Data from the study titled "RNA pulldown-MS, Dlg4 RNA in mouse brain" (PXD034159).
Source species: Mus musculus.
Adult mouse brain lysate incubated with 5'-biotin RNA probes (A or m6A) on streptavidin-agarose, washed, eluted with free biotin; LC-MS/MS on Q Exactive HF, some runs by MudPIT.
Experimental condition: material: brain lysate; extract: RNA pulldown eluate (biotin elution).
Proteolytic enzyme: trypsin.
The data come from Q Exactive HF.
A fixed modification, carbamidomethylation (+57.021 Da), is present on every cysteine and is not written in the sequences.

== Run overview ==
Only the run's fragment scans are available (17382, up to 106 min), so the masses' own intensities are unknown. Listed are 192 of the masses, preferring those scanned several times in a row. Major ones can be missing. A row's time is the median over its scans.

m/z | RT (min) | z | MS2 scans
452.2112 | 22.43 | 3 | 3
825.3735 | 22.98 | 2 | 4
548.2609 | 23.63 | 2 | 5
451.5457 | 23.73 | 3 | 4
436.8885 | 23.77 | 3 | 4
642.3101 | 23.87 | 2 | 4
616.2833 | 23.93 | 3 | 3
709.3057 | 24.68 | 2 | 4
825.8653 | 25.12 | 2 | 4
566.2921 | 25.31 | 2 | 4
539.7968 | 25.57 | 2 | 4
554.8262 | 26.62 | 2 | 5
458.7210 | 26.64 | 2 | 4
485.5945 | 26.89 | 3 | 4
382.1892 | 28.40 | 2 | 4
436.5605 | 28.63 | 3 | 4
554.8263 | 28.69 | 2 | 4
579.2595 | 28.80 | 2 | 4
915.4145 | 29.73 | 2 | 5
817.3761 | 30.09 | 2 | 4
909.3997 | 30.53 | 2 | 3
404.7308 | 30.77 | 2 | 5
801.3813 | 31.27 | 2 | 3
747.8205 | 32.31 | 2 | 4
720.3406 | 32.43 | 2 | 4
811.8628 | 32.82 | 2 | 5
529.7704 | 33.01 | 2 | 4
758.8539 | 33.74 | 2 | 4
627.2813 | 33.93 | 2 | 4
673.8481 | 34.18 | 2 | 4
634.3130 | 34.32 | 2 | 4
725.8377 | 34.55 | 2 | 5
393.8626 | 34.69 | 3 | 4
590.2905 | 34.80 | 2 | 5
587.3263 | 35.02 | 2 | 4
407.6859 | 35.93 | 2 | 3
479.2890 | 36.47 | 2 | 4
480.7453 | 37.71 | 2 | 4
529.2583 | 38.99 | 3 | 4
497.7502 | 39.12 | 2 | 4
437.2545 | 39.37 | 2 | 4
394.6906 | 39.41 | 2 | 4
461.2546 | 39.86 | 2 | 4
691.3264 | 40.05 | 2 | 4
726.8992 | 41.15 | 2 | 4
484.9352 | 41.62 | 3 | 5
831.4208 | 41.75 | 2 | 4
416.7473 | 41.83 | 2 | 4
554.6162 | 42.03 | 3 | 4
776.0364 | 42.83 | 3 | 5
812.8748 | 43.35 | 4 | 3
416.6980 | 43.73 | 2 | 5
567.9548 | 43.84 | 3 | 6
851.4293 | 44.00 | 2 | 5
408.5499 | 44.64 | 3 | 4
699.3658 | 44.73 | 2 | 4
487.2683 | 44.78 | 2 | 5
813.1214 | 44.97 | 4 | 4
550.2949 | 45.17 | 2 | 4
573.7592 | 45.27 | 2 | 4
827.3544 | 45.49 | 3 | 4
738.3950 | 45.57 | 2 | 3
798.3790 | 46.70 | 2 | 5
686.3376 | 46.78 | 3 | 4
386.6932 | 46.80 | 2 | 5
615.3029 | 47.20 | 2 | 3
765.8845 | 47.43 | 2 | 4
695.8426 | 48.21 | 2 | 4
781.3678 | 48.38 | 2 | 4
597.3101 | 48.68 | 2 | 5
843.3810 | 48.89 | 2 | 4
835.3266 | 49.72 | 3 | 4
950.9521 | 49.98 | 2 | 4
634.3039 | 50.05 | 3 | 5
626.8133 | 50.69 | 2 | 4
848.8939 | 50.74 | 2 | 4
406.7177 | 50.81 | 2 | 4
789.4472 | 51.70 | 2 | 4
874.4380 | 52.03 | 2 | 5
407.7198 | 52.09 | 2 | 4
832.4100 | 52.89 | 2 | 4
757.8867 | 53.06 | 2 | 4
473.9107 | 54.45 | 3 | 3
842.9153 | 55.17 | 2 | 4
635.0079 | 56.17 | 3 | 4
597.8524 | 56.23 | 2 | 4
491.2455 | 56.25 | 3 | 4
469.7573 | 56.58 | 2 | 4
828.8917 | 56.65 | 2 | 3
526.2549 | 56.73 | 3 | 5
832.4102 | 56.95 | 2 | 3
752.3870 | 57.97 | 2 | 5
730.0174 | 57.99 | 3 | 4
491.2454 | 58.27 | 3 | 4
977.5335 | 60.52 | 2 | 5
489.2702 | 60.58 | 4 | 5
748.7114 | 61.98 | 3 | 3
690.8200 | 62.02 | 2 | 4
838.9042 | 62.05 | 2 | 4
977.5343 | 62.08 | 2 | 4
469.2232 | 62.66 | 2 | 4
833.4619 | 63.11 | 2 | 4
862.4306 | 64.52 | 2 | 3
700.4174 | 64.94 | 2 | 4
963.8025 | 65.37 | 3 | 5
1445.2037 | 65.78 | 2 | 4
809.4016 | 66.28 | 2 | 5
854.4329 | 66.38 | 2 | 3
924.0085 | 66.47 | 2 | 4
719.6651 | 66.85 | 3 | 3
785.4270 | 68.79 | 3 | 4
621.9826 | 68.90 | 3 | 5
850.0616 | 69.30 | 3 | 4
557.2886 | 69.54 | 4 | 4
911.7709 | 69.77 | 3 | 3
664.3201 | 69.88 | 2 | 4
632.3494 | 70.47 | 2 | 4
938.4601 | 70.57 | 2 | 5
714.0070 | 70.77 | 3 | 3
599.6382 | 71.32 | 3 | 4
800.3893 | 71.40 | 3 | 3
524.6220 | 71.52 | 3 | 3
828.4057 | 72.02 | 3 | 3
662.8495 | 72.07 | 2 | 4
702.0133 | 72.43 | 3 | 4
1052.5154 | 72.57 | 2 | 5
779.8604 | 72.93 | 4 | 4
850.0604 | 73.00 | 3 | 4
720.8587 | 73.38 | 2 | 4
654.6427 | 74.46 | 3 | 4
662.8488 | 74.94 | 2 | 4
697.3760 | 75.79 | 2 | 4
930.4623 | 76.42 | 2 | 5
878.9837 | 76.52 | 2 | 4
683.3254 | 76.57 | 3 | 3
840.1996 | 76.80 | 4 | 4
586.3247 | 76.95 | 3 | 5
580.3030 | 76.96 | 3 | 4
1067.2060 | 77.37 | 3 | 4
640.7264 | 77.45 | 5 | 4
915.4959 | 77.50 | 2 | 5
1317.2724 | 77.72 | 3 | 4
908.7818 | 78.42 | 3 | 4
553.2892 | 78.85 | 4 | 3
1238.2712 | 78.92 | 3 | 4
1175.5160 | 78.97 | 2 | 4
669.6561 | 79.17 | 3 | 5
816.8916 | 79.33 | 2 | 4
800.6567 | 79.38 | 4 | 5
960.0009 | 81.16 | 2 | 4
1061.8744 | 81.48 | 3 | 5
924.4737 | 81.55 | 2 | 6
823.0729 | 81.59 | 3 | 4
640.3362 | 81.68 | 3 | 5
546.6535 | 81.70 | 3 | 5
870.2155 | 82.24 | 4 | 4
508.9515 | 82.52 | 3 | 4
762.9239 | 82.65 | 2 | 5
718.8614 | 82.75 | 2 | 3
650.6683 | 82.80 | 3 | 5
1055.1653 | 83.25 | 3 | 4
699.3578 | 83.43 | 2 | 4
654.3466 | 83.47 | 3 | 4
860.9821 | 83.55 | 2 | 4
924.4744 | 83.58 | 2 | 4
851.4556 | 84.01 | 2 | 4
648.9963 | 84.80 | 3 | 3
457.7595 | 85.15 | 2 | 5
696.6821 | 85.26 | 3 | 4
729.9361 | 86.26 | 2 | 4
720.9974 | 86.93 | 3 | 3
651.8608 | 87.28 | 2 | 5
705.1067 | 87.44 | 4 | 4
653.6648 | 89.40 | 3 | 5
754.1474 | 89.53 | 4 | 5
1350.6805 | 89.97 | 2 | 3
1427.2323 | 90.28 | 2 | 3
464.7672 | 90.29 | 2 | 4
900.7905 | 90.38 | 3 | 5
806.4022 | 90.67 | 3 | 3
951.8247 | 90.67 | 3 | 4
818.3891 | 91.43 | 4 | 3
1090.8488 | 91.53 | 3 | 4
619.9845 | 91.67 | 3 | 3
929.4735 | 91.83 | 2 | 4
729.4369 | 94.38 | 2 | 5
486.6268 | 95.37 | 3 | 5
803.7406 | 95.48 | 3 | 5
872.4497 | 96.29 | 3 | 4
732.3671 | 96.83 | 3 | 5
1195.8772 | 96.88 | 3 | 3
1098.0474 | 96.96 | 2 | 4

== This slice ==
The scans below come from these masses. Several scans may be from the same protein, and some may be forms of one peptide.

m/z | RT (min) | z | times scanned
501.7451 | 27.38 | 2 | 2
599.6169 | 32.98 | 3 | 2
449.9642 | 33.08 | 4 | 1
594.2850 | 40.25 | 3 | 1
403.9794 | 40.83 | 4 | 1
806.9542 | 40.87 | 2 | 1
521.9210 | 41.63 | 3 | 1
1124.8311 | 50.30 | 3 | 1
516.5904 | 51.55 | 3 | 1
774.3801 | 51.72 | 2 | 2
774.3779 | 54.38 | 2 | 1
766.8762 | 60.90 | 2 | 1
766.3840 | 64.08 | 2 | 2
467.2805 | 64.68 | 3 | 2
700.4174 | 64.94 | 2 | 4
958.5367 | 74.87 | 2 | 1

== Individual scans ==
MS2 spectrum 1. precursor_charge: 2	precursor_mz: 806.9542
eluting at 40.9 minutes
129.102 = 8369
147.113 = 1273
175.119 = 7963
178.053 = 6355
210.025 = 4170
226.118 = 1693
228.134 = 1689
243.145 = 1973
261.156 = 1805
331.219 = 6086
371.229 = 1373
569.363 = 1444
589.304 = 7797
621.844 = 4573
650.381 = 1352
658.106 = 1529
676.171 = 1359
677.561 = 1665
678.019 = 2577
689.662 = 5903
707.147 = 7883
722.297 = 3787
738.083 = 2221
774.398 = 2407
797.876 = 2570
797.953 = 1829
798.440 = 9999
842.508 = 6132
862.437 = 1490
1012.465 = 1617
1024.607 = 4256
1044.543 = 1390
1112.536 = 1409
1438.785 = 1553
Match: LKEVVLQVDEERR
Match probability: 90%
Source protein: Myosin-14 (Myh14, Q6URW6)
Labelled peaks:
| m/z | ion |
|---|---|
| 175.119 | y1 |
| 228.134 | int QV |
| 331.219 | y2 |
| 371.229 | b3 |
| 569.363 | b5 |
| 589.304 | y4 |
| 621.844 | y10^2 |
| 797.953 | precursor-H2O^2 |
| 798.440 | precursor-NH3^2 |
| 1024.607 | b9 |
| 1044.543 | y8 |
| 1438.785 | b12 |

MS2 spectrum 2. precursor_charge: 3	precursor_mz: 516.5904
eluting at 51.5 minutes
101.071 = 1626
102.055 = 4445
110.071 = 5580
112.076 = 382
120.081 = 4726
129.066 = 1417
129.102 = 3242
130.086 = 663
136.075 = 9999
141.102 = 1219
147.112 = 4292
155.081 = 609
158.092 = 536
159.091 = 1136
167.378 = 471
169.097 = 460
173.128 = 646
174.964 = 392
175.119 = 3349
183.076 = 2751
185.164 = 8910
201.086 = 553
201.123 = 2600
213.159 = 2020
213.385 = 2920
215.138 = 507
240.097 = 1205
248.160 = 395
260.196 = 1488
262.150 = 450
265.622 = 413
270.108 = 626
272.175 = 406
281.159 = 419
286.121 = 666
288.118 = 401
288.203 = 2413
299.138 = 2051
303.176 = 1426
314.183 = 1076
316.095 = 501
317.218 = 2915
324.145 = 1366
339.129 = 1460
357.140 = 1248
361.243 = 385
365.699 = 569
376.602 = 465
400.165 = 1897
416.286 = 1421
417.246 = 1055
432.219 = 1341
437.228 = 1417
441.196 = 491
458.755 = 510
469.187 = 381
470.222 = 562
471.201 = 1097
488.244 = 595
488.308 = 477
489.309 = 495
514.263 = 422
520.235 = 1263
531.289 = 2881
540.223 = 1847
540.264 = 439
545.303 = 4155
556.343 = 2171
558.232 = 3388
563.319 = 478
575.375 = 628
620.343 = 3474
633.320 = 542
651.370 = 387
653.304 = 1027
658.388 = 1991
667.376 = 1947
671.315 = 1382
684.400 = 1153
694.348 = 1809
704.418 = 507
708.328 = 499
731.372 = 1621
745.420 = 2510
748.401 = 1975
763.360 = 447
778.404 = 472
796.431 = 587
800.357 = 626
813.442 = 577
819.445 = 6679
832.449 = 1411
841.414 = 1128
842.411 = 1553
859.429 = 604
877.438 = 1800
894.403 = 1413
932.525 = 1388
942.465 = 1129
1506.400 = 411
Match: APGMNSLEQGM(ox)VGLK
Match probability: 99%
Source protein: YTH domain-containing family protein 1 (Ythdf1, P59326)
Labelled peaks:
| m/z | ion |
|---|---|
| 101.071 | immonium Q |
| 102.055 | immonium E |
| 129.102 | y1-H2O |
| 130.086 | y1-NH3 |
| 141.102 | a2 |
| 147.112 | y1 |
| 169.097 | b2 |
| 260.196 | y2 |
| 286.121 | int PGM |
| 317.218 | y3 |
| 400.165 | int PGMN |
| 416.286 | y4 |
| 471.201 | b5 |
| 540.223 | b6-H2O |
| 556.343 | y6-CH4SO |
| 558.232 | b6 |
| 563.319 | y5 |
| 620.343 | y6 |
| 653.304 | b7-H2O |
| 671.315 | b7 |
| 684.400 | y7-CH4SO |
| 731.372 | y7-NH3 |
| 748.401 | y7 |
| 800.357 | b8 |
| 813.442 | y8-CH4SO |
| 859.429 | y8-H2O |
| 877.438 | y8 |

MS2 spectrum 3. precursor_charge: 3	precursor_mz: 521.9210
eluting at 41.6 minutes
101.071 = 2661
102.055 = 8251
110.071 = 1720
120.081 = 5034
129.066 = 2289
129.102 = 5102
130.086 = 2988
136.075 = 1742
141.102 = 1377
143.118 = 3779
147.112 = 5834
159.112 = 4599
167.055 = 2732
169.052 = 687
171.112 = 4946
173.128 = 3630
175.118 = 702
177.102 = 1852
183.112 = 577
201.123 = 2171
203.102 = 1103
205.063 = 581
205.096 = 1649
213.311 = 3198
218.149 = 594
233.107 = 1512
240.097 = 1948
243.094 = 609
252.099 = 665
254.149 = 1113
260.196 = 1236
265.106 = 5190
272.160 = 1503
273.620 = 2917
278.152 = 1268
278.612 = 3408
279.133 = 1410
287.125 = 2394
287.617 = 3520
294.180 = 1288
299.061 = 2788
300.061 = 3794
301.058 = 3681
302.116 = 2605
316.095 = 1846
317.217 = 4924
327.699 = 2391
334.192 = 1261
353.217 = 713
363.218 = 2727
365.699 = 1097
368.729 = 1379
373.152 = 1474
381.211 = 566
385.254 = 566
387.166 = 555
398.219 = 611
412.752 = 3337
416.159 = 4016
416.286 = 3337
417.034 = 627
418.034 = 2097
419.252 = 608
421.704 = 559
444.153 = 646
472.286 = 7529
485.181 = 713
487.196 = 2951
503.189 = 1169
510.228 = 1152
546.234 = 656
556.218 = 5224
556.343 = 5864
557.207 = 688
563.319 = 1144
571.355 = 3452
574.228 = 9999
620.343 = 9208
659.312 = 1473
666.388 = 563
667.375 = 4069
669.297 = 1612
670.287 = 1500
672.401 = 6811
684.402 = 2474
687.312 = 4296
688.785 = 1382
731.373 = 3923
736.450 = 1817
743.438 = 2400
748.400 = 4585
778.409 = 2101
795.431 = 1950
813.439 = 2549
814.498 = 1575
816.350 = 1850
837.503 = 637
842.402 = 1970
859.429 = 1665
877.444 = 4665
Relative to scan 2, this peptide measures about 15.99 Da heavier. Shared peaks include scan 2's y1, y2, y3, y4, y5, y6, y7 and y8. Shifted by that mass: scan 2's b5 to 487.196, b6 to 574.228, b7 to 687.312, b8 to 816.350.
Match: APGM(ox)NSLEQGM(ox)VGLK
Match probability: 98%
Source protein: YTH domain-containing family protein 1 (Ythdf1, P59326)
Labelled peaks:
| m/z | ion |
|---|---|
| 101.071 | immonium Q |
| 102.055 | immonium E |
| 129.102 | y1-H2O |
| 130.086 | y1-NH3 |
| 141.102 | a2 |
| 147.112 | y1 |
| 159.112 | y3^2 |
| 260.196 | y2 |
| 302.116 | int PGM(ox) |
| 317.217 | y3 |
| 373.152 | b4 |
| 416.159 | int PGM(ox)N |
| 416.286 | y4 |
| 487.196 | b5 |
| 503.189 | int PGM(ox)NS |
| 510.228 | b6-CH4SO |
| 546.234 | a6 |
| 556.218 | b6-H2O |
| 556.343 | y6-CH4SO |
| 563.319 | y5 |
| 574.228 | b6 |
| 620.343 | y6 |
| 659.312 | a7 |
| 669.297 | b7-H2O |
| 670.287 | b7-NH3 |
| 684.402 | y7-CH4SO |
| 687.312 | b7 |
| 731.373 | y7-NH3 |
| 748.400 | y7 |
| 813.439 | y8-CH4SO |
| 816.350 | b8 |
| 859.429 | y8-H2O |
| 877.444 | y8 |

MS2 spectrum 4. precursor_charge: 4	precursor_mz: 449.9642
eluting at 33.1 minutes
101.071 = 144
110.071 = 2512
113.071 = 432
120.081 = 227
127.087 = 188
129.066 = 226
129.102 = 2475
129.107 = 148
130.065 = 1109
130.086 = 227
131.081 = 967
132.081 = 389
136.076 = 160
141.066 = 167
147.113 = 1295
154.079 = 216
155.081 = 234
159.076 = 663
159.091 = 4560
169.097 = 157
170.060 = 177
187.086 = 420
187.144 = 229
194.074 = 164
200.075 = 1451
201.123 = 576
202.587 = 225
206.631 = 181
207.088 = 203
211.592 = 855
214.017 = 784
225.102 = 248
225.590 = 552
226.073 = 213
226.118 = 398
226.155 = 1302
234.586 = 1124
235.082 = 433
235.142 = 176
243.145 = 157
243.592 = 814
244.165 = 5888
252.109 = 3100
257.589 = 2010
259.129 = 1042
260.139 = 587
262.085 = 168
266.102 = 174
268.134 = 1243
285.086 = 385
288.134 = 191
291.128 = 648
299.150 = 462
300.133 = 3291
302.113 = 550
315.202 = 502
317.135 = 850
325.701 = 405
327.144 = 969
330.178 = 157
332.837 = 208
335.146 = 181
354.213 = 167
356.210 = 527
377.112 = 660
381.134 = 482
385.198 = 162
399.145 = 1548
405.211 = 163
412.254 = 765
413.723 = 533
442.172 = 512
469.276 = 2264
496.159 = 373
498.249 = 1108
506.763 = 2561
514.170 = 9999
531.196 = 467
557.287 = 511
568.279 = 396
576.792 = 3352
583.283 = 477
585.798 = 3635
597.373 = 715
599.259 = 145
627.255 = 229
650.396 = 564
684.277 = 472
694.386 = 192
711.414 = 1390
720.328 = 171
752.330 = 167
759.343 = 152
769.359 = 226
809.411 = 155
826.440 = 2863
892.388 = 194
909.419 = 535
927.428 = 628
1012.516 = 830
Match: HNM(ox)DIGTWDNKGPAPK
Match probability: 99%
Source protein: YTH domain-containing family protein 1 (Ythdf1, P59326)
Labelled peaks:
| m/z | ion |
|---|---|
| 110.071 | immonium H |
| 127.087 | int GP-CO |
| 129.102 | y1-H2O |
| 130.086 | y1-NH3 |
| 131.081 | int GT-CO |
| 141.066 | int GT-H2O |
| 147.113 | y1 |
| 155.081 | int GP |
| 159.076 | int GT |
| 159.091 | immonium W |
| 169.097 | int PA |
| 200.075 | b3^2 |
| 206.631 | y4^2 |
| 226.118 | int GPA |
| 226.155 | y2-H2O |
| 235.082 | b2-NH3 |
| 235.142 | y5^2 |
| 243.145 | int NK |
| 244.165 | y2 |
| 252.109 | b2 |
| 257.589 | b4^2 |
| 260.139 | int TW-CO |
| 262.085 | int NM(ox) |
| 288.134 | int TW |
| 302.113 | int WD |
| 315.202 | y3 |
| 335.146 | b3-CH4SO |
| 354.213 | int KGPA |
| 356.210 | y7^2 |
| 377.112 | int NM(ox)D |
| 381.134 | b3-H2O |
| 399.145 | b3 |
| 405.211 | y8-NH3^2 |
| 412.254 | y4 |
| 413.723 | y8^2 |
| 469.276 | y5 |
| 496.159 | b4-H2O |
| 498.249 | y9-NH3^2 |
| 506.763 | y9^2 |
| 514.170 | b4 |
| 557.287 | y10^2 |
| 576.792 | y11-H2O^2 |
| 585.798 | y11^2 |
| 597.373 | y6 |
| 599.259 | a5 |
| 627.255 | b5 |
| 684.277 | b6 |
| 694.386 | y7-NH3 |
| 711.414 | y7 |
| 809.411 | y8-NH3 |
| 826.440 | y8 |
| 1012.516 | y9 |

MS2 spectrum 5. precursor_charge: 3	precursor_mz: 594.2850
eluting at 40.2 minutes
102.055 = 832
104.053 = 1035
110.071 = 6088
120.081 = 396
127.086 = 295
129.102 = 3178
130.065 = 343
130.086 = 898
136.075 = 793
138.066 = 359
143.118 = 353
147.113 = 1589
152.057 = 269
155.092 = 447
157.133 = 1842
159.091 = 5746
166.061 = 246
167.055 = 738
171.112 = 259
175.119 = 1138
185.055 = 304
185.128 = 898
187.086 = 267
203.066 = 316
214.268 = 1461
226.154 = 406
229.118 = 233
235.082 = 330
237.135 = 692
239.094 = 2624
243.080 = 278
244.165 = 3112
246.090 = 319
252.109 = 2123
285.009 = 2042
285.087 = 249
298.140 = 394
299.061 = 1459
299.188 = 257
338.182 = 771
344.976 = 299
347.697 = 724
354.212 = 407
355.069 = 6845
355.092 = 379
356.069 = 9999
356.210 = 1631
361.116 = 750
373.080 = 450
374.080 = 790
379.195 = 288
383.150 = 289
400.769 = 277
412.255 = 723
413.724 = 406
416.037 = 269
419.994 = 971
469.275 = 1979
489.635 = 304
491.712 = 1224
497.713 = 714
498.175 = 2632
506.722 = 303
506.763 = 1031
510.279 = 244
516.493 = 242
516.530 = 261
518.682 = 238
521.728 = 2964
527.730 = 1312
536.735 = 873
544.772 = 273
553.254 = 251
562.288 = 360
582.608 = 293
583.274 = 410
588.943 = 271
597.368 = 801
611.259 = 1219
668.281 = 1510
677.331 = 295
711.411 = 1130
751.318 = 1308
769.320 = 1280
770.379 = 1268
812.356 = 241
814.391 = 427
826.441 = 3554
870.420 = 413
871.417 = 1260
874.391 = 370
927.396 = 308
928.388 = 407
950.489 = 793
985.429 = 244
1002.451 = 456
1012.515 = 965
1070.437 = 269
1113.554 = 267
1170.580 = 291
Relative to scan 4, the neutral mass is about 15.99 Da lighter. Shared peaks include that scan's y5, y6, y7, y7^2, y8, y8^2, y9 and y9^2. Shifted by that mass: that scan's b3 to 383.150, b4 to 498.175, b5 to 611.259, b6 to 668.281.
Match: HNMDIGTWDNKGPAPK
Match probability: 99%
Source protein: YTH domain-containing family protein 1 (Ythdf1, P59326)
Labelled peaks:
| m/z | ion |
|---|---|
| 104.053 | immonium M |
| 110.071 | immonium H |
| 129.102 | y1-H2O |
| 130.086 | y1-NH3 |
| 143.118 | int IG-CO |
| 147.113 | y1 |
| 159.091 | immonium W |
| 171.112 | int IG |
| 226.154 | y2-H2O |
| 229.118 | int DI |
| 235.082 | b2-NH3 |
| 244.165 | y2 |
| 246.090 | int NM |
| 252.109 | b2 |
| 299.188 | y6^2 |
| 347.697 | y7-NH3^2 |
| 354.212 | int KGPA |
| 356.210 | y7^2 |
| 361.116 | int NMD |
| 383.150 | b3 |
| 412.255 | y4 |
| 413.724 | y8^2 |
| 469.275 | y5 |
| 498.175 | b4 |
| 506.763 | y9^2 |
| 597.368 | y6 |
| 611.259 | b5 |
| 668.281 | b6 |
| 711.411 | y7 |
| 751.318 | b7-H2O |
| 769.320 | b7 |
| 826.441 | y8 |
| 1012.515 | y9 |
| 1070.437 | b9 |
| 1113.554 | y10 |
| 1170.580 | y11 |

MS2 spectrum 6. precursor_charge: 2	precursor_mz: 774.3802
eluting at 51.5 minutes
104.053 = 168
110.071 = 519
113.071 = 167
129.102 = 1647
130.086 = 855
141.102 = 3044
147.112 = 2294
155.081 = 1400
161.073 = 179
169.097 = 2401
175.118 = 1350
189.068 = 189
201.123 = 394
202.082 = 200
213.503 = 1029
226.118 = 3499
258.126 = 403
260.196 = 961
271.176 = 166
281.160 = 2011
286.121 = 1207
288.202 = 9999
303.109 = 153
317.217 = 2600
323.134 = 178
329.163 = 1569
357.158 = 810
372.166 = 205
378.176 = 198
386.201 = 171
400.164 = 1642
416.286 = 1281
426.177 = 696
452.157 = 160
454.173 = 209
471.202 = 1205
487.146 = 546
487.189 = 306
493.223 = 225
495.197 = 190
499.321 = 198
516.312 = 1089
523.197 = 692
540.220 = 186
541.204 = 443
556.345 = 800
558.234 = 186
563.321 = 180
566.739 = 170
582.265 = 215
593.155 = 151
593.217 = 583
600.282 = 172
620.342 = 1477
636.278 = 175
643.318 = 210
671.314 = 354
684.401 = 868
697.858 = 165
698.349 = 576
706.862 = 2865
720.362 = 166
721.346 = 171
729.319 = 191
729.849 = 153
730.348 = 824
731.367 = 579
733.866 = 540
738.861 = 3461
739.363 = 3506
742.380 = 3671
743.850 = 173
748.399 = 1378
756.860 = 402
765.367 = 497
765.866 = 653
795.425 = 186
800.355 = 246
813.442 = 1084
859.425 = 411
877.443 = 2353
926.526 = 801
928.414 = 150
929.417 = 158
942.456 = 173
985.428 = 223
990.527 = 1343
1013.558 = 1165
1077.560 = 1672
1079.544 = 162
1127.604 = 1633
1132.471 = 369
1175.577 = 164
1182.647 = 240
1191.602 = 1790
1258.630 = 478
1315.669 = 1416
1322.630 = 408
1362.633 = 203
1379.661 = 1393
The same neutral mass as scan 2, in a different charge state and at about the same time. Shared peaks include scan 2's y1, y2, y3, y4, y5, y6, y7 and y8.
Match: APGMNSLEQGM(ox)VGLK
Match probability: 99%
Source protein: YTH domain-containing family protein 1 (Ythdf1, P59326)
Labelled peaks:
| m/z | ion |
|---|---|
| 104.053 | immonium M |
| 129.102 | y1-H2O |
| 130.086 | y1-NH3 |
| 141.102 | a2 |
| 147.112 | y1 |
| 155.081 | int PG |
| 161.073 | int GM-CO |
| 169.097 | b2 |
| 189.068 | int GM |
| 201.123 | int SL |
| 202.082 | int NS |
| 226.118 | b3 |
| 260.196 | y2 |
| 286.121 | int PGM |
| 303.109 | int GMN |
| 317.217 | y3 |
| 329.163 | a4 |
| 357.158 | b4 |
| 400.164 | int PGMN |
| 416.286 | y4 |
| 454.173 | b5-NH3 |
| 471.202 | b5 |
| 499.321 | y5-CH4SO |
| 540.220 | b6-H2O |
| 541.204 | b6-NH3 |
| 556.345 | y6-CH4SO |
| 558.234 | b6 |
| 563.321 | y5 |
| 600.282 | int PGMNSL |
| 620.342 | y6 |
| 643.318 | a7 |
| 671.314 | b7 |
| 684.401 | y7-CH4SO |
| 706.862 | y14-CH4SO^2 |
| 729.849 | y14-H2O^2 |
| 730.348 | y14-NH3^2 |
| 731.367 | y7-NH3 |
| 738.861 | y14^2 |
| 739.363 | y14^2 isotope |
| 742.380 | precursor-CH4SO^2 |
| 748.399 | y7 |
| 765.367 | precursor-H2O^2 |
| 765.866 | precursor-NH3^2 |
| 800.355 | b8 |
| 813.442 | y8-CH4SO |
| 859.425 | y8-H2O |
| 877.443 | y8 |
| 926.526 | y9-CH4SO |
| 928.414 | b9 |
| 929.417 | b9 isotope |
| 990.527 | y9 |
| 1013.558 | y10-CH4SO |
| 1077.560 | y10 |
| 1127.604 | y11-CH4SO |
| 1132.471 | b11 |
| 1191.602 | y11 |
| 1315.669 | y13-CH4SO |
| 1322.630 | y12 |
| 1362.633 | y13-NH3 |
| 1379.661 | y13 |

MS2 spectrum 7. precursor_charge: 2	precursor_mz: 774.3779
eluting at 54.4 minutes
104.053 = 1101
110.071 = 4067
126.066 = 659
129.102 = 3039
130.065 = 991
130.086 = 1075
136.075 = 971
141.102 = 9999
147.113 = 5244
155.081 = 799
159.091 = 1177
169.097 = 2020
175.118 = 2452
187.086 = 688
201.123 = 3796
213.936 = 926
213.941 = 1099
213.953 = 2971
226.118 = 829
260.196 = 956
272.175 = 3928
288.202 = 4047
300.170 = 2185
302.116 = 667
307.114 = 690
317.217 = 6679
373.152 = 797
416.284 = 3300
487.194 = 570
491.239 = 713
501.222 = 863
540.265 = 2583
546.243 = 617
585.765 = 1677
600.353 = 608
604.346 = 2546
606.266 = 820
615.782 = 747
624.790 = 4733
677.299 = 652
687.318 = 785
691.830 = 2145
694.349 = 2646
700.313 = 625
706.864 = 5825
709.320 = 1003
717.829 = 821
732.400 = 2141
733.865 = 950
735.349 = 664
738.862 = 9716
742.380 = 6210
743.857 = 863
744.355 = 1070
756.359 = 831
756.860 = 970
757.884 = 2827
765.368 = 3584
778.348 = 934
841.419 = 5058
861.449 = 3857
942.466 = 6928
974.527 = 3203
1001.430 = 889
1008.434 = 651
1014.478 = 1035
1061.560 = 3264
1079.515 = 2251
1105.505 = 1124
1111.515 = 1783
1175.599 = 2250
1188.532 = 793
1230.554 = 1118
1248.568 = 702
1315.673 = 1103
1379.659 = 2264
The same precursor as scan 6, but 3 min later. A modification may sit on another residue here, which would move the fragments between the two sites. Recurring here: that scan's b2, b3, y1, y2, y3, y4, y13 and y14^2.
Match: APGM(ox)NSLEQGMVGLK
Match probability: 99%
Source protein: YTH domain-containing family protein 1 (Ythdf1, P59326)
Labelled peaks:
| m/z | ion |
|---|---|
| 104.053 | immonium M |
| 129.102 | y1-H2O |
| 130.086 | y1-NH3 |
| 141.102 | a2 |
| 147.113 | y1 |
| 155.081 | int PG |
| 169.097 | b2 |
| 201.123 | int SL |
| 226.118 | b3 |
| 260.196 | y2 |
| 302.116 | int PGM(ox) |
| 317.217 | y3 |
| 373.152 | b4 |
| 416.284 | y4 |
| 487.194 | b5 |
| 604.346 | y6 |
| 706.864 | y14-CH4SO^2 |
| 732.400 | y7 |
| 738.862 | y14^2 |
| 742.380 | precursor-CH4SO^2 |
| 765.368 | precursor-H2O^2 |
| 861.449 | y8 |
| 974.527 | y9 |
| 1001.430 | b10 |
| 1061.560 | y10 |
| 1175.599 | y11 |
| 1379.659 | y13 |

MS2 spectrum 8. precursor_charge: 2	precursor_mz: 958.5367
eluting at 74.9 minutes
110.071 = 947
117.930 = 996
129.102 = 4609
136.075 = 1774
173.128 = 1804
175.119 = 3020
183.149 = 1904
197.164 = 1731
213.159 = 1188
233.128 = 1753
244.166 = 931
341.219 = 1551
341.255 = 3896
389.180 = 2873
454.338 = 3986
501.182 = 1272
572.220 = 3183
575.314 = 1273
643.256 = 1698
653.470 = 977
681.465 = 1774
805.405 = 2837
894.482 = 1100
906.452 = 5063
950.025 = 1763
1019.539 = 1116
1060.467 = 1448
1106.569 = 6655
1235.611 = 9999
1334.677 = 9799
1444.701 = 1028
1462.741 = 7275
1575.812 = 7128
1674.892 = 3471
Match: KLVLQVESLTTELSAER
Match probability: 99%
Source protein: Myosin-14 (Myh14, Q6URW6)
Labelled peaks:
| m/z | ion |
|---|---|
| 175.119 | y1 |
| 213.159 | int LV |
| 341.219 | int VLQ |
| 341.255 | b3 |
| 454.338 | b4 |
| 575.314 | y5 |
| 653.470 | a6 |
| 681.465 | b6 |
| 805.405 | y7 |
| 906.452 | y8 |
| 950.025 | precursor-NH3^2 |
| 1019.539 | y9 |
| 1106.569 | y10 |
| 1235.611 | y11 |
| 1334.677 | y12 |
| 1462.741 | y13 |
| 1575.812 | y14 |
| 1674.892 | y15 |

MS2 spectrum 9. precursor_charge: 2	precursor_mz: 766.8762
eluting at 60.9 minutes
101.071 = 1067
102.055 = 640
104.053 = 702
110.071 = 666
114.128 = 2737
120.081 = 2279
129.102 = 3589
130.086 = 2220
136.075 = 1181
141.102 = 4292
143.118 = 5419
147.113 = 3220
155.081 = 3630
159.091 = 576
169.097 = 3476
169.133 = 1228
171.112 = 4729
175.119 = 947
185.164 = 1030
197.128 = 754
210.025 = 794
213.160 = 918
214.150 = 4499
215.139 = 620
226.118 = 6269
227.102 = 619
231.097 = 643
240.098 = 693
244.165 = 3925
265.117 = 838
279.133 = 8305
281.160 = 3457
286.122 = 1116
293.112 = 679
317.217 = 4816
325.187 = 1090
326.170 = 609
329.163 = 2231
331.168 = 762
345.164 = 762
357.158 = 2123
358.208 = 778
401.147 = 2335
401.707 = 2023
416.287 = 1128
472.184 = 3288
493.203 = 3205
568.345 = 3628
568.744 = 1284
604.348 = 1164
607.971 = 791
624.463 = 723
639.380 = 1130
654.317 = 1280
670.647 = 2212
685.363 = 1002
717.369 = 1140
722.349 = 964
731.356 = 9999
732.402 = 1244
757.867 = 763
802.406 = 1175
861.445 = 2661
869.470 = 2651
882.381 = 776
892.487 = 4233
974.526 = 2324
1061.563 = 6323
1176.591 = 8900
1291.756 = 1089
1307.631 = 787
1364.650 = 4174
Relative to scan 7, this peptide measures about 15.00 Da lighter. Shared peaks include that scan's y1, y3, y4, y6, y7, y8, y9 and y10. Moved by the same mass, divided by the ion's charge: scan 7's b5 to 472.184, y13 to 1364.650, y14^2 to 731.356.
Match: APGMN(deam)SLEQGMVGLK
Match probability: 99%
Source protein: YTH domain-containing family protein 1 (Ythdf1, P59326)
Labelled peaks:
| m/z | ion |
|---|---|
| 101.071 | immonium Q |
| 102.055 | immonium E |
| 104.053 | immonium M |
| 129.102 | y1-H2O |
| 130.086 | y1-NH3 |
| 141.102 | a2 |
| 143.118 | int GL-CO |
| 147.113 | y1 |
| 155.081 | int PG |
| 169.097 | b2 |
| 171.112 | int GL |
| 226.118 | b3 |
| 286.122 | int PGM |
| 317.217 | y3 |
| 329.163 | a4 |
| 357.158 | b4 |
| 401.147 | int PGMN(deam) |
| 416.287 | y4 |
| 472.184 | b5 |
| 604.348 | y6 |
| 654.317 | y12^2 |
| 722.349 | y14-H2O^2 |
| 731.356 | y14^2 |
| 732.402 | y7 |
| 757.867 | precursor-H2O^2 |
| 861.445 | y8 |
| 974.526 | y9 |
| 1061.563 | y10 |
| 1176.591 | y11 |
| 1307.631 | y12 |
| 1364.650 | y13 |

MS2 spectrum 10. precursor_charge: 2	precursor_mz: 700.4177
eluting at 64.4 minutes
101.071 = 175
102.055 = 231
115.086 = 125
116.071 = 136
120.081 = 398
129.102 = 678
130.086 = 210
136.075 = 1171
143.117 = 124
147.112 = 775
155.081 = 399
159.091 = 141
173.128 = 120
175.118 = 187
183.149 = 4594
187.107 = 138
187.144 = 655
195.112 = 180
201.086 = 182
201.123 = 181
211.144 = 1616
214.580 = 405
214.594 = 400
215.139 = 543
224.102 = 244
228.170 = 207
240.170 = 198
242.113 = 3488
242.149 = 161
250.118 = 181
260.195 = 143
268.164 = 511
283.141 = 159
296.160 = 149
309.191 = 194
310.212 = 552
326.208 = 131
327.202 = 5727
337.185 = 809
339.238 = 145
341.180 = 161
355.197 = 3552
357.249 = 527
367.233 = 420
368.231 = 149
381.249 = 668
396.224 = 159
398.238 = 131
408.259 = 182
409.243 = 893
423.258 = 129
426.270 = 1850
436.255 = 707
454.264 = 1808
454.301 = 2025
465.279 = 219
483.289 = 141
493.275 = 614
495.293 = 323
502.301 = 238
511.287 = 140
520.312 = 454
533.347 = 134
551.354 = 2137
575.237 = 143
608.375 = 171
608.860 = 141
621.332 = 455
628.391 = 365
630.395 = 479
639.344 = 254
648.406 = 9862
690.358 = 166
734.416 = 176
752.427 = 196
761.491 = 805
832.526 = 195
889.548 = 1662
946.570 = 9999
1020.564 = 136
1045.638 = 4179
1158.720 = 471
Match: SGPIVGGALPPPPIK
Match probability: 99%
Source protein: YTH domain-containing family protein 1 (Ythdf1, P59326)
Labelled peaks:
| m/z | ion |
|---|---|
| 129.102 | y1-H2O |
| 130.086 | y1-NH3 |
| 147.112 | y1 |
| 155.081 | int GP |
| 183.149 | int PI-CO |
| 195.112 | int PP |
| 211.144 | int PI |
| 224.102 | b3-H2O |
| 242.113 | b3 |
| 242.149 | int GAL |
| 260.195 | y2 |
| 268.164 | int GPI |
| 310.212 | int PIV |
| 327.202 | a4 |
| 337.185 | b4-H2O |
| 339.238 | y3-H2O |
| 355.197 | b4 |
| 357.249 | y3 |
| 367.233 | int GPIV |
| 381.249 | y7^2 |
| 426.270 | a5 |
| 436.255 | b5-H2O |
| 454.264 | b5 |
| 454.301 | y4 |
| 465.279 | y10-NH3^2 |
| 483.289 | a6 |
| 493.275 | b6-H2O |
| 495.293 | int PIVGGA |
| 502.301 | int PPPPI |
| 511.287 | b6 |
| 551.354 | y5 |
| 621.332 | b8-H2O |
| 628.391 | y13^2 |
| 639.344 | b8 |
| 648.406 | y6 |
| 734.416 | b9-H2O |
| 752.427 | b9 |
| 761.491 | y7 |
| 832.526 | y8 |
| 889.548 | y9 |
| 946.570 | y10 |
| 1045.638 | y11 |
| 1158.720 | y12 |

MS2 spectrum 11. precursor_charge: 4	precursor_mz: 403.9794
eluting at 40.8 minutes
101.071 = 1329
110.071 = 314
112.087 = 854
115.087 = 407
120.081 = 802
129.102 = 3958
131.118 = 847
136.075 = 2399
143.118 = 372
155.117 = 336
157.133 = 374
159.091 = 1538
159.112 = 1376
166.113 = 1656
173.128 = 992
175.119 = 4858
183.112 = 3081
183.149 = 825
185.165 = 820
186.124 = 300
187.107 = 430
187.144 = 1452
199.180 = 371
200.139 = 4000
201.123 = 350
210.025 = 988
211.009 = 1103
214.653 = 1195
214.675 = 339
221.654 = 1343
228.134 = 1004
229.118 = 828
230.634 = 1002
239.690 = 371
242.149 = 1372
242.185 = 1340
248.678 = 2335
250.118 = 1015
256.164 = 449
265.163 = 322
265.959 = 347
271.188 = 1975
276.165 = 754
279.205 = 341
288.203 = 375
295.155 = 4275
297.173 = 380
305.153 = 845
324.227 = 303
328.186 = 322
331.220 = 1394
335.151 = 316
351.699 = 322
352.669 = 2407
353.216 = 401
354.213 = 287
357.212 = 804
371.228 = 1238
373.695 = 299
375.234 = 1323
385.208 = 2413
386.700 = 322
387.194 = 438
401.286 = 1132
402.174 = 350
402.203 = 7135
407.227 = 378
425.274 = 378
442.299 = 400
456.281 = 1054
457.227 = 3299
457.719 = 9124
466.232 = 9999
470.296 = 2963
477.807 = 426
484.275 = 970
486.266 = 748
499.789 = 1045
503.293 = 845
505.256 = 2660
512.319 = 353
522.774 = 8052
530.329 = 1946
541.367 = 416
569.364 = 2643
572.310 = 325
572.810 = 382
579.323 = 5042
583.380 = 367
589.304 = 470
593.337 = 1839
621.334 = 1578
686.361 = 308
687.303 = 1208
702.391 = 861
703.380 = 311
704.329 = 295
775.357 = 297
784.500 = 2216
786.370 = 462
Same neutral mass as scan 1, in a different charge state and at about the same time. Recurring here: that scan's b3, b5, y1, y2 and y4.
Match: LKEVVLQVDEERR
Match probability: 99%
Source protein: Myosin-14 (Myh14, Q6URW6)
Labelled peaks:
| m/z | ion |
|---|---|
| 101.071 | immonium Q |
| 112.087 | immonium R-NH3 |
| 166.113 | y2^2 |
| 175.119 | y1 |
| 200.139 | int QV-CO |
| 201.123 | int EV-CO |
| 228.134 | int QV |
| 229.118 | int EV |
| 230.634 | y3^2 |
| 242.149 | int LQ |
| 242.185 | b2 |
| 295.155 | y4^2 |
| 328.186 | int EVV |
| 331.220 | y2 |
| 352.669 | y5^2 |
| 353.216 | b3-H2O |
| 357.212 | int KEV |
| 371.228 | b3 |
| 402.203 | y6^2 |
| 442.299 | a4 |
| 456.281 | int KEVV |
| 457.227 | y7-H2O^2 |
| 457.719 | y7-NH3^2 |
| 466.232 | y7^2 |
| 470.296 | b4 |
| 522.774 | y8^2 |
| 541.367 | a5 |
| 569.364 | b5 |
| 572.310 | y9^2 |
| 572.810 | y9^2 isotope |
| 589.304 | y4 |
| 686.361 | y11^2 |
| 687.303 | y5-NH3 |
| 704.329 | y5 |
| 786.370 | y6-NH3 |

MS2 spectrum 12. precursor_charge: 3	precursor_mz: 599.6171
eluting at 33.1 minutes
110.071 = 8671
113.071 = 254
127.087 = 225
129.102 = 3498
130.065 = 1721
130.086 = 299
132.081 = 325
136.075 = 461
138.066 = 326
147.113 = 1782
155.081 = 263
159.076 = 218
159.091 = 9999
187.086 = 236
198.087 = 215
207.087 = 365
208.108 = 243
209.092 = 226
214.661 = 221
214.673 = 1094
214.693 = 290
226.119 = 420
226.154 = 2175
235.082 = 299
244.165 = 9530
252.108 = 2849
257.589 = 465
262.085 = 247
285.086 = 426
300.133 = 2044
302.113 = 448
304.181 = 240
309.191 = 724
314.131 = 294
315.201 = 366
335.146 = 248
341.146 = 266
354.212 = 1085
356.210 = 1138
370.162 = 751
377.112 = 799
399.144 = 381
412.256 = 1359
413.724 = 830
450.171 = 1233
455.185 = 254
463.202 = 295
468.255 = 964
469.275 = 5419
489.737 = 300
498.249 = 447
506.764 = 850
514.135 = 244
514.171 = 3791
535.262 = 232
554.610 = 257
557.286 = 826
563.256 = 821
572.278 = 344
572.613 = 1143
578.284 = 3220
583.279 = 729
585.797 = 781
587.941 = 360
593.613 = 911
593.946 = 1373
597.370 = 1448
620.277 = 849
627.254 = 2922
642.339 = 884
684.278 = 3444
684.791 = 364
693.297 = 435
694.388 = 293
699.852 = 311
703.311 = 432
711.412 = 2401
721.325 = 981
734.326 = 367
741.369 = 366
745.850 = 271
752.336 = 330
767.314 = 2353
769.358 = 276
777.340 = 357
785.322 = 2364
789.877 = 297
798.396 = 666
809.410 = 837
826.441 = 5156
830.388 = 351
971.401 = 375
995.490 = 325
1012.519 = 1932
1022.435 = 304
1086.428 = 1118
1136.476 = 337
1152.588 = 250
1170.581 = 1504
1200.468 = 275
The same neutral mass as scan 4, at another charge and at about the same time. Shared peaks include that scan's y7, y7^2, y8, y8^2, y9, y9^2, y10^2 and y11^2.
Match: HNM(ox)DIGTWDNKGPAPK
Match probability: 99%
Source protein: YTH domain-containing family protein 1 (Ythdf1, P59326)
Labelled peaks:
| m/z | ion |
|---|---|
| 110.071 | immonium H |
| 127.087 | int GP-CO |
| 129.102 | y1-H2O |
| 130.086 | y1-NH3 |
| 147.113 | y1 |
| 155.081 | int GP |
| 159.076 | int GT |
| 159.091 | immonium W |
| 226.119 | int GPA |
| 226.154 | y2-H2O |
| 235.082 | b2-NH3 |
| 244.165 | y2 |
| 252.108 | b2 |
| 257.589 | b4^2 |
| 262.085 | int NM(ox) |
| 302.113 | int WD |
| 314.131 | b5^2 |
| 315.201 | y3 |
| 335.146 | b3-CH4SO |
| 354.212 | int KGPA |
| 356.210 | y7^2 |
| 377.112 | int NM(ox)D |
| 399.144 | b3 |
| 412.256 | y4 |
| 413.724 | y8^2 |
| 450.171 | b4-CH4SO |
| 469.275 | y5 |
| 498.249 | y9-NH3^2 |
| 506.764 | y9^2 |
| 514.171 | b4 |
| 557.286 | y10^2 |
| 563.256 | b5-CH4SO |
| 578.284 | precursor-CH4SO^3 |
| 585.797 | y11^2 |
| 593.613 | precursor-H2O^3 |
| 593.946 | precursor-NH3^3 |
| 597.370 | y6 |
| 620.277 | b6-CH4SO |
| 627.254 | b5 |
| 642.339 | y12^2 |
| 684.278 | b6 |
| 693.297 | b12^2 |
| 694.388 | y7-NH3 |
| 699.852 | y13^2 |
| 711.412 | y7 |
| 721.325 | b7-CH4SO |
| 767.314 | b7-H2O |
| 777.340 | b14^2 |
| 785.322 | b7 |
| 798.396 | y15-CH4SO^2 |
| 809.410 | y8-NH3 |
| 826.441 | y8 |
| 830.388 | y15^2 |
| 971.401 | b8 |
| 995.490 | y9-NH3 |
| 1012.519 | y9 |
| 1022.435 | b9-CH4SO |
| 1086.428 | b9 |
| 1136.476 | b10-CH4SO |
| 1170.581 | y11 |
| 1200.468 | b10 |

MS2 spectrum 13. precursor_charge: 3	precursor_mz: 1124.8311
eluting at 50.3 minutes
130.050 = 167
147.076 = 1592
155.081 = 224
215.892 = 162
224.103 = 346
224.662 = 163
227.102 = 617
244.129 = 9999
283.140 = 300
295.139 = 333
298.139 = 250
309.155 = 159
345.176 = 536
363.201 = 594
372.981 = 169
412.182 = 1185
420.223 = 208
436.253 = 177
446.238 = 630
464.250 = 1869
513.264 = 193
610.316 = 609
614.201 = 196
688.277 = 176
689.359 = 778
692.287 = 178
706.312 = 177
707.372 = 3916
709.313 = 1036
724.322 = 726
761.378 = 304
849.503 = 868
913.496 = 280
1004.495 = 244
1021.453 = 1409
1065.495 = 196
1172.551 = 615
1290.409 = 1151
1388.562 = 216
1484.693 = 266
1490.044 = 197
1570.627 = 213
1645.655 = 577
Match: LEEGVASDEEEAEGAEPGSAPGQEPEAPPPATPQ
Match probability: 90%
Source protein: Myosin-14 (Myh14, Q6URW6)
Labelled peaks:
| m/z | ion |
|---|---|
| 130.050 | y1-NH3 |
| 147.076 | y1 |
| 155.081 | int PG |
| 227.102 | y2-NH3 |
| 244.129 | y2 |
| 283.140 | int PGQ |
| 298.139 | int AEP |
| 345.176 | y3 |
| 363.201 | int APPP |
| 412.182 | int PGQE |
| 464.250 | int PPPAT |
| 513.264 | y5 |
| 610.316 | y6 |
| 689.359 | y7-H2O |
| 707.372 | y7 |
| 761.378 | y8-NH3 |
| 1004.495 | y10 |
| 1388.562 | b13 |
| 1645.655 | b16 |

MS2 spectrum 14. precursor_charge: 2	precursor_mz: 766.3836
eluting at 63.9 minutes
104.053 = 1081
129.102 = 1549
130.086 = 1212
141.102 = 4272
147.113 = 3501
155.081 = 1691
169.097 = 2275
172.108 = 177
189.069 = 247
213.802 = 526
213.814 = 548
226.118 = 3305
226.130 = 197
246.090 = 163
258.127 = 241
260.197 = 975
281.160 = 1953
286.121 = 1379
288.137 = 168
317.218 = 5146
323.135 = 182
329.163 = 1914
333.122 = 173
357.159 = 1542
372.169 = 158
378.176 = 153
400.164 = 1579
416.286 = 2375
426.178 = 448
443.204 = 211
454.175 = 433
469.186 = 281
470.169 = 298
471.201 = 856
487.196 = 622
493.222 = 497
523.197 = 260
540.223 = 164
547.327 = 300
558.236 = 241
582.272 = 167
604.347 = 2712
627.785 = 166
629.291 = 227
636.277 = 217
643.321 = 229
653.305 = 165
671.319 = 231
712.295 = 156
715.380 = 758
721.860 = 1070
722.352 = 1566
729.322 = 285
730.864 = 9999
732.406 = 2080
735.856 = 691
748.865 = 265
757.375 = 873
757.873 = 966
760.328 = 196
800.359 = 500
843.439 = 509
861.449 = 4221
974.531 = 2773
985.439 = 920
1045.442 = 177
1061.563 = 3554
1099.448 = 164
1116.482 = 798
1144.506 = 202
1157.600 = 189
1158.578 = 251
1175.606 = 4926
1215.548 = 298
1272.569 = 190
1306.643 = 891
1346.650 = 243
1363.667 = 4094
Relative to scan 9, this peptide measures about 0.99 Da lighter. Recurring here: that scan's y1, y3, y4, y6, y7, y8, y9 and y10. Moved by the same mass, divided by the ion's charge: scan 9's b5 to 471.201, y11 to 1175.606, y12 to 1306.643, y13 to 1363.667, y14^2 to 730.864.
Match: APGMNSLEQGMVGLK
Match probability: 99%
Source protein: YTH domain-containing family protein 1 (Ythdf1, P59326)
Labelled peaks:
| m/z | ion |
|---|---|
| 104.053 | immonium M |
| 129.102 | y1-H2O |
| 130.086 | y1-NH3 |
| 141.102 | a2 |
| 147.113 | y1 |
| 155.081 | int PG |
| 169.097 | b2 |
| 189.069 | int GM |
| 226.118 | b3 |
| 246.090 | int MN |
| 260.197 | y2 |
| 286.121 | int PGM |
| 288.137 | int GMV |
| 317.218 | y3 |
| 329.163 | a4 |
| 333.122 | int MNS |
| 357.159 | b4 |
| 400.164 | int PGMN |
| 416.286 | y4 |
| 443.204 | a5 |
| 454.175 | b5-NH3 |
| 471.201 | b5 |
| 487.196 | int PGMNS |
| 540.223 | b6-H2O |
| 547.327 | y5 |
| 558.236 | b6 |
| 604.347 | y6 |
| 643.321 | a7 |
| 653.305 | b7-H2O |
| 671.319 | b7 |
| 715.380 | y7-NH3 |
| 721.860 | y14-H2O^2 |
| 722.352 | y14-NH3^2 |
| 730.864 | y14^2 |
| 732.406 | y7 |
| 757.375 | precursor-H2O^2 |
| 757.873 | precursor-NH3^2 |
| 800.359 | b8 |
| 843.439 | y8-H2O |
| 861.449 | y8 |
| 974.531 | y9 |
| 985.439 | b10 |
| 1061.563 | y10 |
| 1099.448 | b11-NH3 |
| 1116.482 | b11 |
| 1157.600 | y11-H2O |
| 1158.578 | y11-NH3 |
| 1175.606 | y11 |
| 1215.548 | b12 |
| 1272.569 | b13 |
| 1306.643 | y12 |
| 1346.650 | y13-NH3 |
| 1363.667 | y13 |

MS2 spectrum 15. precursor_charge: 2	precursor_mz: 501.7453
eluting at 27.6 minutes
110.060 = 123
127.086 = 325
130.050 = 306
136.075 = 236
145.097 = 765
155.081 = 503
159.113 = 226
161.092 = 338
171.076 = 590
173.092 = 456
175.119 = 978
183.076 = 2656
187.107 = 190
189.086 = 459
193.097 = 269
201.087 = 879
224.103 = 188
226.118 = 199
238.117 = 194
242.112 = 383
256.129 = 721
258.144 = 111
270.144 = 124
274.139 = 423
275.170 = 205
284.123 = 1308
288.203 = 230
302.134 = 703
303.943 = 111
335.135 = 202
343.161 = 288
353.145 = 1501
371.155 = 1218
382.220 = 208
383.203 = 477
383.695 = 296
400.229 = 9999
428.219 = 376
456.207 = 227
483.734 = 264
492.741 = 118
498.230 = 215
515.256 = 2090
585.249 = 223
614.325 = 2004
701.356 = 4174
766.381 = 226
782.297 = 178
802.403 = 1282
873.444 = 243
Match: (ac)-SATSVDPQR
Match probability: 99%
Source protein: YTH domain-containing family protein 1 (Ythdf1, P59326)
Labelled peaks:
| m/z | ion |
|---|---|
| 130.050 | b1 |
| 159.113 | int SV-CO |
| 161.092 | int TS-CO |
| 171.076 | int TS-H2O |
| 173.092 | a2 |
| 175.119 | y1 |
| 183.076 | b2-H2O |
| 187.107 | int SV |
| 189.086 | int TS |
| 201.087 | b2 |
| 226.118 | int PQ |
| 274.139 | a3 |
| 284.123 | b3-H2O |
| 302.134 | b3 |
| 371.155 | b4-H2O |
| 382.220 | y3-H2O |
| 383.203 | y3-NH3 |
| 400.229 | y3 |
| 428.219 | y8-H2O^2 |
| 492.741 | precursor-H2O^2 |
| 498.230 | y4-NH3 |
| 515.256 | y4 |
| 585.249 | b6-H2O |
| 614.325 | y5 |
| 701.356 | y6 |
| 802.403 | y7 |
| 873.444 | y8 |

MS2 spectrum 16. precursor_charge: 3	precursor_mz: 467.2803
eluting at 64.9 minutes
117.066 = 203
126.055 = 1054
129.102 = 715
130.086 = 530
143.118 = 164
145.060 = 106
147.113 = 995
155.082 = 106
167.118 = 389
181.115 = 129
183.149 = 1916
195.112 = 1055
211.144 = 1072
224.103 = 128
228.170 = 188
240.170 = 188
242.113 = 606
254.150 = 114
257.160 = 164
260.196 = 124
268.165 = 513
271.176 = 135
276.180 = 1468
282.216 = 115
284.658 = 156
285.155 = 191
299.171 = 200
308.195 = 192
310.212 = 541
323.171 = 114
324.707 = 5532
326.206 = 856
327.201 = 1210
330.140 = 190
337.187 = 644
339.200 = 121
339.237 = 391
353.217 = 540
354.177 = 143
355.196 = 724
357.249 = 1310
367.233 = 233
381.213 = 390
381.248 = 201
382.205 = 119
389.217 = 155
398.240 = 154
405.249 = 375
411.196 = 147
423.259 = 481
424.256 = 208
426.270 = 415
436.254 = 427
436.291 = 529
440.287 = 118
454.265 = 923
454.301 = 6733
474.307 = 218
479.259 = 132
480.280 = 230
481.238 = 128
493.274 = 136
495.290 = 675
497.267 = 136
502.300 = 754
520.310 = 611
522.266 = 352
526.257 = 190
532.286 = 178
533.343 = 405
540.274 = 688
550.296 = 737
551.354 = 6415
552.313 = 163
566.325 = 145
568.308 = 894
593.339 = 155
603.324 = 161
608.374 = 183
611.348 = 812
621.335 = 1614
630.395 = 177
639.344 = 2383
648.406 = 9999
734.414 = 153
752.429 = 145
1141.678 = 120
The same neutral mass as scan 10, in a different charge state and at about the same time. Recurring here: that scan's b9, y1, y2, y3, y4, y5, y6 and y7^2.
Match: SGPIVGGALPPPPIK
Match probability: 99%
Source protein: YTH domain-containing family protein 1 (Ythdf1, P59326)
Labelled peaks:
| m/z | ion |
|---|---|
| 117.066 | a2 |
| 129.102 | y1-H2O |
| 130.086 | y1-NH3 |
| 145.060 | b2 |
| 147.113 | y1 |
| 155.082 | int GP |
| 167.118 | int PP-CO |
| 183.149 | int PI-CO |
| 195.112 | int PP |
| 211.144 | int PI |
| 224.103 | b3-H2O |
| 242.113 | b3 |
| 260.196 | y2 |
| 268.165 | int GPI |
| 276.180 | y5^2 |
| 285.155 | int VGGA |
| 299.171 | int GGAL |
| 308.195 | int LPP |
| 310.212 | int PIV |
| 324.707 | y6^2 |
| 327.201 | a4 |
| 337.187 | b4-H2O |
| 339.200 | int GALP |
| 339.237 | y3-H2O |
| 355.196 | b4 |
| 357.249 | y3 |
| 367.233 | int GPIV |
| 381.248 | y7^2 |
| 389.217 | int PPPP |
| 405.249 | int LPPP |
| 424.256 | int PIVGG |
| 426.270 | a5 |
| 436.254 | b5-H2O |
| 436.291 | y4-H2O |
| 454.265 | b5 |
| 454.301 | y4 |
| 493.274 | b6-H2O |
| 495.290 | int PIVGGA |
| 502.300 | int PPPPI |
| 550.296 | b7-H2O |
| 551.354 | y5 |
| 568.308 | b7 |
| 611.348 | a8 |
| 621.335 | b8-H2O |
| 639.344 | b8 |
| 648.406 | y6 |
| 734.414 | b9-H2O |
| 752.429 | b9 |

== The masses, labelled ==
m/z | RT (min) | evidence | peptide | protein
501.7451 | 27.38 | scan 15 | (ac)-SATSVDPQR | Ythdf1
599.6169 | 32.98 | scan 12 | HNM(ox)DIGTWDNKGPAPK | Ythdf1
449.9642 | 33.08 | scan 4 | HNM(ox)DIGTWDNKGPAPK | Ythdf1
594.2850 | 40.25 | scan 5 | HNMDIGTWDNKGPAPK | Ythdf1
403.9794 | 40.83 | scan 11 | LKEVVLQVDEERR | Myh14
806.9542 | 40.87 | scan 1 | LKEVVLQVDEERR | Myh14
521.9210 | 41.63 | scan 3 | APGM(ox)NSLEQGM(ox)VGLK | Ythdf1
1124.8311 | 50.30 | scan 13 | LEEGVASDEEEAEGAEPGSAPGQEPEAPPPATPQ | Myh14
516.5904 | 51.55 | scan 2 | APGMNSLEQGM(ox)VGLK | Ythdf1
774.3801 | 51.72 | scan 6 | APGMNSLEQGM(ox)VGLK | Ythdf1
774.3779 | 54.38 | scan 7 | APGM(ox)NSLEQGMVGLK | Ythdf1
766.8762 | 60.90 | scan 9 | APGMN(deam)SLEQGMVGLK | Ythdf1
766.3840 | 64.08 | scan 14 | APGMNSLEQGMVGLK | Ythdf1
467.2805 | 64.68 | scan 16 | SGPIVGGALPPPPIK | Ythdf1
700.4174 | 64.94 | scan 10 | SGPIVGGALPPPPIK | Ythdf1
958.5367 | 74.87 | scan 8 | KLVLQVESLTTELSAER | Myh14

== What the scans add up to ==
- Scans 1, 8, 11 and 13: 3 peptides of Myosin-14 (Myh14, Q6URW6). These scans cover residues 1782-1798, 1872-1884 and 1967-2000 of its 2000 residues.
- Scans 2, 3, 4, 5, 6, 7, 9, 10, 12, 14, 15 and 16: 4 peptides of YTH domain-containing family protein 1 (Ythdf1, P59326). These scans cover residues 2-10, 177-191 and 252-282 of its 559 residues.